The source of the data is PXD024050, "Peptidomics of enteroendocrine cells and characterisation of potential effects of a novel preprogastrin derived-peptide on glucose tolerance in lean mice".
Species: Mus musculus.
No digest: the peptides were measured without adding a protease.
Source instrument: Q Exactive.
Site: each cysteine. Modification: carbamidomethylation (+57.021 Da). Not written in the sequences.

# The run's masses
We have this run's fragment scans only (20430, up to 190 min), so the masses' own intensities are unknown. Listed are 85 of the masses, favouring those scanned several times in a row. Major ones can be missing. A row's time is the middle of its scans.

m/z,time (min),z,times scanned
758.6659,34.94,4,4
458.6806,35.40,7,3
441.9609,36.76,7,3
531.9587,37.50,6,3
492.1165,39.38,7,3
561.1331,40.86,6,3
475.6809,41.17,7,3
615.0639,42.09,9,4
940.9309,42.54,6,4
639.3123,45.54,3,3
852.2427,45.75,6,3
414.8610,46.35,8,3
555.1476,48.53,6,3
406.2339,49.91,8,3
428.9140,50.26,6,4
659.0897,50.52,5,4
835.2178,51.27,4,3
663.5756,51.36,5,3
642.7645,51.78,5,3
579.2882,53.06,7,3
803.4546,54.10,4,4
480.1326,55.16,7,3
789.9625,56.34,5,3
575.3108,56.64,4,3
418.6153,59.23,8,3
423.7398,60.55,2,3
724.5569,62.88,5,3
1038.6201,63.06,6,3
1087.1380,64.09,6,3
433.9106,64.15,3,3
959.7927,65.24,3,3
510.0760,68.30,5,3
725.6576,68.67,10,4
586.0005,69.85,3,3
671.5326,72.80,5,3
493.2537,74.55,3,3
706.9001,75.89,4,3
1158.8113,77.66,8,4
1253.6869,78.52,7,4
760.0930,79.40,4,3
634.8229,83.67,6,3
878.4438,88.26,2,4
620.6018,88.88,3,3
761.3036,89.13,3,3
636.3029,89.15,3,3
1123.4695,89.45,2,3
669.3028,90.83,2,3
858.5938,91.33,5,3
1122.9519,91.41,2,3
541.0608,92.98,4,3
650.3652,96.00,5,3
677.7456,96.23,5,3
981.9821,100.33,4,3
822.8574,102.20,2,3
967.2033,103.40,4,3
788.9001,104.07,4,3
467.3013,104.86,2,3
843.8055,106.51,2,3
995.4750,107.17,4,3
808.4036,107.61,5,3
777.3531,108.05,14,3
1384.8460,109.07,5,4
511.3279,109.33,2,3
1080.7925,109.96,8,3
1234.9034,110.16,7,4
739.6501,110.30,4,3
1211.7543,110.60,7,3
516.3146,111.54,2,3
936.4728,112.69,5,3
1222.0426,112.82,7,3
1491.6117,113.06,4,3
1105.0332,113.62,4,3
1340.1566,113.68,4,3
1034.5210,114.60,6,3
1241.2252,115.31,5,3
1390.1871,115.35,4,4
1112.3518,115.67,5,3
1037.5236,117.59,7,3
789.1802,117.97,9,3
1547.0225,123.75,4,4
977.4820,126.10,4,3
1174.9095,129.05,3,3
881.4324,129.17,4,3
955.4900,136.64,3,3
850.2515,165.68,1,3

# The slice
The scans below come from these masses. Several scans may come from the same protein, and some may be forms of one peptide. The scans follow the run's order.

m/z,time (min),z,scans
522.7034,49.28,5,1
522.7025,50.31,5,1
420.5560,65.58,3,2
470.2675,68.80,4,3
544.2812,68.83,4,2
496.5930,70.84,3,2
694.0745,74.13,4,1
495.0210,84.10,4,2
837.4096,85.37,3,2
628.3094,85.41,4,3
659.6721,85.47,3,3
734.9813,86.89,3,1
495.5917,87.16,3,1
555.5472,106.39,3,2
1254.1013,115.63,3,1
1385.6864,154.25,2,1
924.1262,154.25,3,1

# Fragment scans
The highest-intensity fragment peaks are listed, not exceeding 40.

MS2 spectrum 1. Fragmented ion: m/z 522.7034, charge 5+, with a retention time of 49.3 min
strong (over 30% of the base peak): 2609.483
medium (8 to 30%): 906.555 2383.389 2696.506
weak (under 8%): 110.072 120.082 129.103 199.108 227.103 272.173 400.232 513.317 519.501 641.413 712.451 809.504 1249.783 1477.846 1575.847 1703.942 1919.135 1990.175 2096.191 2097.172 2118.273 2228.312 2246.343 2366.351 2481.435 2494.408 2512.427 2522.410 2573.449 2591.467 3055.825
Rank 1: PEHQKAQQRKESKKPPAKLQPR
How sure: high
Explained peaks: [(2609.483, "precursor"), (2383.389, "y20"), (906.555, "y8"), (2494.408, "y21-H2O"), (2512.427, "y21"), (809.504, "y7"), (1703.942, "b14"), (2228.312, "y19-H2O"), (1990.175, "y17"), (513.317, "y4"), (2118.273, "y18"), (2097.172, "b18"), (110.072, "Imm-H"), (199.108, "a2"), (1575.847, "b13"), (2246.343, "y19"), (2366.351, "y20-NH3"), (272.173, "y2"), (641.413, "y5"), (1919.135, "y16"), (400.232, "y3"), (227.103, "b2"), (1249.783, "y11"), (712.451, "y6")]

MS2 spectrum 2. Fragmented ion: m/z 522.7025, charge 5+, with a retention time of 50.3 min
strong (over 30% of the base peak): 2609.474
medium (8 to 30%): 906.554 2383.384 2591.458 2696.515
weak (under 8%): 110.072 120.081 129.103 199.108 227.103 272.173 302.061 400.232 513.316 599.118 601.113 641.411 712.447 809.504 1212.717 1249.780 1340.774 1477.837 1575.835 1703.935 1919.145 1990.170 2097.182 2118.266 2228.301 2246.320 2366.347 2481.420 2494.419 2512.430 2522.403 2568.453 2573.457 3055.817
Same precursor as scan 1. The peaks in common include scan 1's y8, y11, y16, y17, y18, y19, y20 and y21.
Rank 1: PEHQKAQQRKESKKPPAKLQPR
How sure: high
Explained peaks: [(2609.474, "precursor"), (2383.384, "y20"), (906.554, "y8"), (2512.430, "y21"), (809.504, "y7"), (2494.419, "y21-H2O"), (1703.935, "b14"), (2097.182, "b18"), (2228.301, "y19-H2O"), (513.316, "y4"), (1990.170, "y17"), (1575.835, "b13"), (2118.266, "y18"), (2246.320, "y19"), (199.108, "a2"), (110.072, "Imm-H"), (2366.347, "y20-NH3"), (1919.145, "y16"), (641.411, "y5"), (272.173, "y2"), (227.103, "b2"), (400.232, "y3"), (1249.780, "y11"), (712.447, "y6")]

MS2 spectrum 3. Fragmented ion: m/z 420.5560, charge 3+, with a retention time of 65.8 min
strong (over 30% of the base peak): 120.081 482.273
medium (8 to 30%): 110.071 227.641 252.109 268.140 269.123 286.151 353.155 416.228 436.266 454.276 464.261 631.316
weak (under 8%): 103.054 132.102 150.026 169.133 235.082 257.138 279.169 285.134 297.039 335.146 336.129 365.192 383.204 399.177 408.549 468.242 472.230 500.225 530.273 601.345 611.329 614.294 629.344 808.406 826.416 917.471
Rank 1: ERPVFTNHFL
How sure: high
Explained peaks: [(120.081, "Imm-F"), (482.273, "b4"), (110.071, "Imm-H"), (454.276, "a4"), (353.155, "internal TNH"), (464.261, "b4-H2O"), (416.228, "y3"), (631.316, "y5"), (286.151, "b2"), (252.109, "internal NH"), (269.123, "b2-NH3"), (268.140, "b2-H2O"), (629.344, "b5"), (500.225, "internal FTNH"), (365.192, "b3-H2O"), (530.273, "y4"), (335.146, "internal TNH-H2O"), (285.134, "internal HF"), (826.416, "b7-H2O"), (279.169, "y2"), (601.345, "a5"), (383.204, "b3"), (132.102, "y1"), (614.294, "y5-NH3"), (399.177, "internal NHF"), (257.138, "internal HF-CO"), (611.329, "b5-H2O")]

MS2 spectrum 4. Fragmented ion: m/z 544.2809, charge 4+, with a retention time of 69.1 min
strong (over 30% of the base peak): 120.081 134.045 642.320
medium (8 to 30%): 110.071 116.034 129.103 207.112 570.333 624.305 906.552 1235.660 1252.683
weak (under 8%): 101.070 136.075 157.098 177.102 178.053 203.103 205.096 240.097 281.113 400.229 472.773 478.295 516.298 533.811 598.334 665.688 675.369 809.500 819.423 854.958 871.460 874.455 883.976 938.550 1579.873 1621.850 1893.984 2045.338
Rank 1: QLERDPRIKMALQQEGFD
How sure: low
Explained peaks: [(642.320, "b5"), (120.081, "Imm-F"), (134.045, "y1"), (624.305, "b5-H2O"), (116.034, "y1-H2O"), (1579.873, "b13"), (1893.984, "b16"), (101.070, "a1"), (177.102, "internal GF-CO"), (281.113, "y2"), (205.096, "internal GF")]

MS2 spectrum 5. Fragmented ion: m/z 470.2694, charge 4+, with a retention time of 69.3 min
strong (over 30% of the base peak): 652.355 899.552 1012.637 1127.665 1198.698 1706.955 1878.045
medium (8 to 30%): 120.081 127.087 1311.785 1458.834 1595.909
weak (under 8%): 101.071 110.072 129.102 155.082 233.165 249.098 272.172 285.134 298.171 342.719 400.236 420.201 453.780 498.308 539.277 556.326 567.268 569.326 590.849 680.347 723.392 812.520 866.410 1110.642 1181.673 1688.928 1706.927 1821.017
Rank 1: GPQHFIADLSKKQRPR
How sure: high
Explained peaks: [(1198.698, "y10"), (1012.637, "y8"), (1878.045, "precursor"), (1127.665, "y9"), (652.355, "a6"), (899.552, "y7"), (1706.955, "y14-NH3"), (1595.909, "y13"), (120.081, "Imm-F"), (1311.785, "y11"), (1458.834, "y12"), (127.087, "a2"), (812.520, "y6"), (567.268, "b5"), (1181.673, "y10-NH3"), (110.072, "Imm-H"), (680.347, "b6"), (1110.642, "y9-NH3"), (155.082, "b2"), (1821.017, "y15"), (272.172, "y2"), (400.236, "y10^3+"), (498.308, "y8-NH3^2+"), (866.410, "b8"), (420.201, "b4"), (590.849, "y10-H2O^2+"), (342.719, "y5^2+"), (285.134, "internal HF"), (101.071, "Imm-Q"), (556.326, "y4")]

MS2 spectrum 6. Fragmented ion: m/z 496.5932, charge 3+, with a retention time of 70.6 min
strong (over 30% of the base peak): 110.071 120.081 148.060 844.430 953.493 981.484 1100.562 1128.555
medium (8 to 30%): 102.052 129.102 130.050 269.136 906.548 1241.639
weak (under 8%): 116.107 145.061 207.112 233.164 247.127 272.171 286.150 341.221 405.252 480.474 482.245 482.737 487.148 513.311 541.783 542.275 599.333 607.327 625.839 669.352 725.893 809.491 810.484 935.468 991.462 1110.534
Rank 1: ERPVFTNHFLVE
How sure: high
Explained peaks: [(981.484, "b8"), (1128.555, "b9"), (148.060, "y1"), (953.493, "a8"), (110.071, "Imm-H"), (120.081, "Imm-F"), (844.430, "b7"), (1100.562, "a9"), (1241.639, "b10"), (130.050, "y1-H2O"), (1110.534, "b9-H2O"), (247.127, "y2"), (482.737, "b8-NH3^2+"), (482.245, "b8-H2O^2+"), (286.150, "b2")]

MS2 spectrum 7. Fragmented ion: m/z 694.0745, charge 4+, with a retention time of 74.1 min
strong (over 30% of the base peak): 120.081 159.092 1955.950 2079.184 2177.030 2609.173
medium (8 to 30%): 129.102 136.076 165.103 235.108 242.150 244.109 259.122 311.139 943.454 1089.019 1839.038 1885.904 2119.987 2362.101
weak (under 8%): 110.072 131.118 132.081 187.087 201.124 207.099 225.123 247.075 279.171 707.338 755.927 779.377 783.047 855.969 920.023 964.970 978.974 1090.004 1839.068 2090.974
Rank 1: DLSKKQRPRMEEEEEAYGWMDF-(-0.98)
How sure: low
Explained peaks: [(2177.030, "b18"), (120.081, "Imm-F"), (2609.173, "b21"), (159.092, "Imm-W"), (2119.987, "b17"), (136.076, "Imm-Y"), (943.454, "b15^2+"), (244.109, "internal GW"), (1089.019, "b18^2+"), (1885.904, "b15"), (165.103, "y1"), (235.108, "internal AY"), (707.338, "b17^3+"), (201.124, "a2"), (247.075, "internal MD"), (978.974, "b16^2+")]

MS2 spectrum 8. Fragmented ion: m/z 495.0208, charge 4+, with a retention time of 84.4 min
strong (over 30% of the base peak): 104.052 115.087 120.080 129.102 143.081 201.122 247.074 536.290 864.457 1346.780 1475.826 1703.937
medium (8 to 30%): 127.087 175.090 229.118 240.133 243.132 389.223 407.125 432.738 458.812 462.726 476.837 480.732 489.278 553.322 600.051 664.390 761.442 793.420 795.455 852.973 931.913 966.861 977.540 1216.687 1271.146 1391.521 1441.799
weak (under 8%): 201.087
Rank 1: AAMDLELQKIAEKFSQR-(-0.98)
How sure: high
Explained peaks: [(1475.826, "y12"), (115.087, "a2"), (1346.780, "y11"), (120.080, "Imm-F"), (1703.937, "y14"), (104.052, "Imm-M"), (247.074, "internal MD"), (201.122, "internal DL-CO"), (864.457, "y7"), (143.081, "b2"), (536.290, "y4"), (664.390, "y5"), (1216.687, "y10-NH3"), (553.322, "y9^2+"), (977.540, "y8"), (389.223, "y3"), (243.132, "internal LE"), (489.278, "y8^2+"), (793.420, "y6"), (432.738, "y7^2+"), (229.118, "internal DL"), (201.087, "internal AE")]

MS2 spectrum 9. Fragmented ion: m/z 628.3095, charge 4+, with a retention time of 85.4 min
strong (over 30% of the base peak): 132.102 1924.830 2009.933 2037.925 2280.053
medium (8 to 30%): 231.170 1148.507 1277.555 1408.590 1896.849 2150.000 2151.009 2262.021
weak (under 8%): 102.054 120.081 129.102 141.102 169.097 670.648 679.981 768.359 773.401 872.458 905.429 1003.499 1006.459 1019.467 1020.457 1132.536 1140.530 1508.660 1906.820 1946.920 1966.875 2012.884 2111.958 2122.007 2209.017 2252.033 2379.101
Rank 1: APVDNRDHNEEMVTRCIIEVL
How sure: high
Explained peaks: [(2280.053, "b19"), (2037.925, "b17"), (1924.830, "b16"), (132.102, "y1"), (2009.933, "a17"), (2151.009, "b18"), (1896.849, "a16"), (1277.555, "b11"), (1408.590, "b12"), (1148.507, "b10"), (231.170, "y2"), (1019.467, "b9"), (102.054, "Imm-E"), (1906.820, "b16-H2O"), (141.102, "a2"), (169.097, "b2"), (905.429, "b8"), (679.981, "b17^3+"), (1140.530, "b19^2+"), (768.359, "b7"), (2379.101, "b20")]

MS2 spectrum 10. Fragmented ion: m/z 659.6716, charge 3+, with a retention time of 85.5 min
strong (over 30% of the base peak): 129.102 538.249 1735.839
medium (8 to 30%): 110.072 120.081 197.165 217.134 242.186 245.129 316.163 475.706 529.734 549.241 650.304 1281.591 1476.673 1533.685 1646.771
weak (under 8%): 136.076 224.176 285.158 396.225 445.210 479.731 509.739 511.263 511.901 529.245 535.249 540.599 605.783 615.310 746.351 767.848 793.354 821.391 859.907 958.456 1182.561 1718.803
Rank 1: KLPFAEGLYHFYHNGLA
How sure: fairly high
Explained peaks: [(1735.839, "y15"), (110.072, "Imm-H"), (120.081, "Imm-F"), (242.186, "b2"), (316.163, "internal PFA"), (859.907, "y15-NH3^2+"), (136.076, "Imm-Y"), (224.176, "b2-H2O"), (445.210, "internal PFAE"), (1718.803, "y15-NH3"), (479.731, "y8^2+"), (746.351, "y13^2+"), (615.310, "internal PFAEGL"), (821.391, "y7"), (511.263, "y5"), (958.456, "y8"), (285.158, "internal NGL")]

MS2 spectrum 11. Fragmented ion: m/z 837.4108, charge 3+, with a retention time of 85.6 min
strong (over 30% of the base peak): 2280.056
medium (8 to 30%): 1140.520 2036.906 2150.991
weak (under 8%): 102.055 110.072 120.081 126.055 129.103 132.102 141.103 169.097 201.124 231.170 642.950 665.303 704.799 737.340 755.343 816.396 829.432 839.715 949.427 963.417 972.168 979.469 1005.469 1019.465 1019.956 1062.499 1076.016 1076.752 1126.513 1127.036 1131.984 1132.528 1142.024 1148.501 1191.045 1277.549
The same neutral mass as scan 9, in a different charge state and at about the same time. The peaks in common include that scan's b9, b10, b11, b18, b19, b19^2+, y1 and y2.
Rank 1: APVDNRDHNEEMVTRCIIEVL
How sure: fairly high
Explained peaks: [(2280.056, "b19"), (2150.991, "b18"), (1140.520, "b19^2+"), (1277.549, "b11"), (132.102, "y1"), (1148.501, "b10"), (231.170, "y2"), (110.072, "Imm-H"), (102.055, "Imm-E"), (141.103, "a2"), (169.097, "b2"), (704.799, "b12^2+"), (1076.016, "b18^2+"), (1019.465, "b9"), (201.124, "internal VT")]

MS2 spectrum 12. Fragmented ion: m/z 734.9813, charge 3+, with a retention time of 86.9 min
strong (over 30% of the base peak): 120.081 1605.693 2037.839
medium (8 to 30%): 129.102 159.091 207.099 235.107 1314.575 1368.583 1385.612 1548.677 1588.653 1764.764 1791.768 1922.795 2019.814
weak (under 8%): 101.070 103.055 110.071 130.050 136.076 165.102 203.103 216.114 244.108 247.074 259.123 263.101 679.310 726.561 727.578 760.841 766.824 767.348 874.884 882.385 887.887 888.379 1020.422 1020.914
Rank 1: QRPRMEEEEEAYGWMDF
How sure: fairly high
Explained peaks: [(2037.839, "b16"), (1605.693, "b13"), (120.081, "Imm-F"), (159.091, "Imm-W"), (1791.768, "b14"), (1548.677, "b12"), (1385.612, "b11"), (1922.795, "b15"), (1314.575, "b10"), (1588.653, "b13-NH3"), (1368.583, "b11-NH3"), (2019.814, "b16-H2O"), (235.107, "internal AY"), (136.076, "Imm-Y"), (244.108, "internal GW"), (263.101, "y2-H2O"), (247.074, "internal MD"), (101.070, "a1"), (887.887, "b14-NH3^2+"), (216.114, "internal GW-CO")]

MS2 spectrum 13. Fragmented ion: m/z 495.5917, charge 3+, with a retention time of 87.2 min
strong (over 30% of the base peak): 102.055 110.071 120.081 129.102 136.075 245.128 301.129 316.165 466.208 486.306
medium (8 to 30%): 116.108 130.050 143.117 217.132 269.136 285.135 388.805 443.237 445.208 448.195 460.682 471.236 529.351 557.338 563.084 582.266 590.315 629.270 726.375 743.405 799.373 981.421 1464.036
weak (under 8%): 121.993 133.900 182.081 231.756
Rank 1: KLPFAEGLYHFY
How sure: high
Explained peaks: [(120.081, "Imm-F"), (301.129, "internal YH"), (110.071, "Imm-H"), (102.055, "Imm-E"), (316.165, "internal PFA"), (466.208, "y3"), (136.075, "Imm-Y"), (486.306, "b4"), (245.128, "internal PF"), (799.373, "y6"), (529.351, "a5"), (445.208, "internal PFAE"), (471.236, "internal GLYH"), (629.270, "y4"), (743.405, "b7"), (448.195, "y3-H2O"), (557.338, "b5"), (217.132, "internal PF-CO"), (285.135, "internal HF"), (726.375, "b7-NH3"), (182.081, "y1")]

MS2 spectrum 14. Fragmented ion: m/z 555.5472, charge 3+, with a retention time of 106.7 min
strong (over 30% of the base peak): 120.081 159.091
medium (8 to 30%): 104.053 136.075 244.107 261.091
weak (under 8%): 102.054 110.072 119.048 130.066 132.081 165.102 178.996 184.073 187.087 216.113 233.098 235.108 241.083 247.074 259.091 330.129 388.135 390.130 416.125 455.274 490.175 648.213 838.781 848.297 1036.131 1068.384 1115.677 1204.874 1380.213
Rank 1: MEEEEEAYGWMDF-(-0.98)
How sure: high
Explained peaks: [(120.081, "Imm-F"), (159.091, "Imm-W"), (136.075, "Imm-Y"), (104.053, "Imm-M"), (244.107, "internal GW"), (261.091, "b2"), (259.091, "internal EE"), (216.113, "internal GW-CO"), (102.054, "Imm-E"), (490.175, "internal GWMD"), (390.130, "b3"), (388.135, "internal EEE"), (1068.384, "b9"), (165.102, "y1"), (648.213, "b5"), (247.074, "internal MD"), (848.297, "b7"), (233.098, "a2"), (330.129, "internal EEA"), (241.083, "internal EE-H2O"), (235.108, "internal AY")]

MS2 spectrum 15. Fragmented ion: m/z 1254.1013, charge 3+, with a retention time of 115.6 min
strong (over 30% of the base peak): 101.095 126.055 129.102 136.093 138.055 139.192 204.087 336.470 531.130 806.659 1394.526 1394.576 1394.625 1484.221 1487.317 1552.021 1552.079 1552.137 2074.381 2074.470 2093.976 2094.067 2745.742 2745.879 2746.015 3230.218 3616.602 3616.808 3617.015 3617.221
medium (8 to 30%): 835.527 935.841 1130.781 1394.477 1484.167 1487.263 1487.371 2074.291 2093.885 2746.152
Rank 1: none found

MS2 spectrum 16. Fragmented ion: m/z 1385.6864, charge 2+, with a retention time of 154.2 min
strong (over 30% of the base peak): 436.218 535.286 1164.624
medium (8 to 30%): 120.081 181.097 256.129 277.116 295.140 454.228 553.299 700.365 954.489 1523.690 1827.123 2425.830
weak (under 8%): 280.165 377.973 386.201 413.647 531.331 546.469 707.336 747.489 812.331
Rank 1: (+42.01)-VNPTVFFDITADDEPLGRVSFELF
How sure: fairly high
Explained peaks: [(535.286, "b5-H2O"), (436.218, "b4-H2O"), (1164.624, "y10"), (954.489, "y8"), (553.299, "b5"), (256.129, "b2"), (454.228, "b4"), (120.081, "Imm-F"), (700.365, "b6"), (277.116, "internal FE"), (707.336, "internal PTVFFD")]

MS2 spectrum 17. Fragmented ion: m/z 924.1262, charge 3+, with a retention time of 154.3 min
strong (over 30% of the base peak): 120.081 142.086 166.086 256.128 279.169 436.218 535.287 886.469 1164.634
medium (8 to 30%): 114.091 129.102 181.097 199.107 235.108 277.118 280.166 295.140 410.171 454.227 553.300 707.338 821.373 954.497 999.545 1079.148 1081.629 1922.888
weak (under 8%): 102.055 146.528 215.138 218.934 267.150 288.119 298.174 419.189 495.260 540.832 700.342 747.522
Same neutral mass as scan 16, in a different charge state and at about the same time. Shared peaks include scan 16's b2, b4, b5, y8 and y10.
Rank 1: (+42.01)-VNPTVFFDITADDEPLGRVSFELF
How sure: fairly high
Explained peaks: [(436.218, "b4-H2O"), (535.287, "b5-H2O"), (120.081, "Imm-F"), (1164.634, "y10"), (166.086, "y1"), (279.169, "y2"), (142.086, "b1"), (256.128, "b2"), (295.140, "internal FF"), (114.091, "a1"), (707.338, "internal PTVFFD"), (280.166, "internal PTV-H2O"), (954.497, "y8"), (454.227, "b4"), (410.171, "internal FFD"), (277.118, "internal FE"), (181.097, "internal PT-H2O"), (199.107, "internal PT"), (235.108, "internal SF"), (553.300, "b5"), (215.138, "internal IT"), (102.055, "Imm-E"), (495.260, "internal TVFF"), (288.119, "internal TAD"), (267.150, "internal FF-CO"), (298.174, "internal PTV")]

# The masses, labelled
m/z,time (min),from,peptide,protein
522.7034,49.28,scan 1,PEHQKAQQRKESKKPPAKLQPR,Ghrl
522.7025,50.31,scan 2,PEHQKAQQRKESKKPPAKLQPR,Ghrl
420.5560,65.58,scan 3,ERPVFTNHFL,Pcsk2
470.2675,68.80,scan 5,GPQHFIADLSKKQRPR,Gast
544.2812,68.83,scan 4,QLERDPRIKMALQQEGFD (uncertain),"Pcsk2, if the peptide is right"
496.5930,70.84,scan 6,ERPVFTNHFLVE,Pcsk2
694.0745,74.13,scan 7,DLSKKQRPRMEEEEEAYGWMDF-(-0.98) (uncertain),"Gast, if the peptide is right"
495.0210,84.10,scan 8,AAMDLELQKIAEKFSQR-(-0.98),Chgb
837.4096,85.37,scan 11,APVDNRDHNEEMVTRCIIEVL,Chgb
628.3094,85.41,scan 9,APVDNRDHNEEMVTRCIIEVL,Chgb
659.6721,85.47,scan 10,KLPFAEGLYHFYHNGLA,Pcsk2
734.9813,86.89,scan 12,QRPRMEEEEEAYGWMDF,Gast
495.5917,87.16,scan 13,KLPFAEGLYHFY,Pcsk2
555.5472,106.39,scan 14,MEEEEEAYGWMDF-(-0.98),Gast
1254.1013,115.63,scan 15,unassigned,-
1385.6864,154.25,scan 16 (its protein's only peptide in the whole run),(+42.01)-VNPTVFFDITADDEPLGRVSFELF,Ppia (rests on one peptide)
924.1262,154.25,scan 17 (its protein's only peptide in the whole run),(+42.01)-VNPTVFFDITADDEPLGRVSFELF,Ppia (rests on one peptide)

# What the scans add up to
- Scans 3, 6, 10 and 13: 4 peptides of Neuroendocrine convertase 2 (Pcsk2, P21661). These scans cover residues 25-36 and 58-74 of its 637 residues. Scan 4 may belong here too.
- Scans 5, 12 and 14: 3 peptides of Gastrin (Gast, P48757). These scans cover residues 64-92 of its 101 residues. Scan 7 may belong here too.
- Scans 8, 9 and 11: 2 peptides of Secretogranin-1 (Chgb, P16014). These scans cover residues 21-41 and 660-676 of its 677 residues.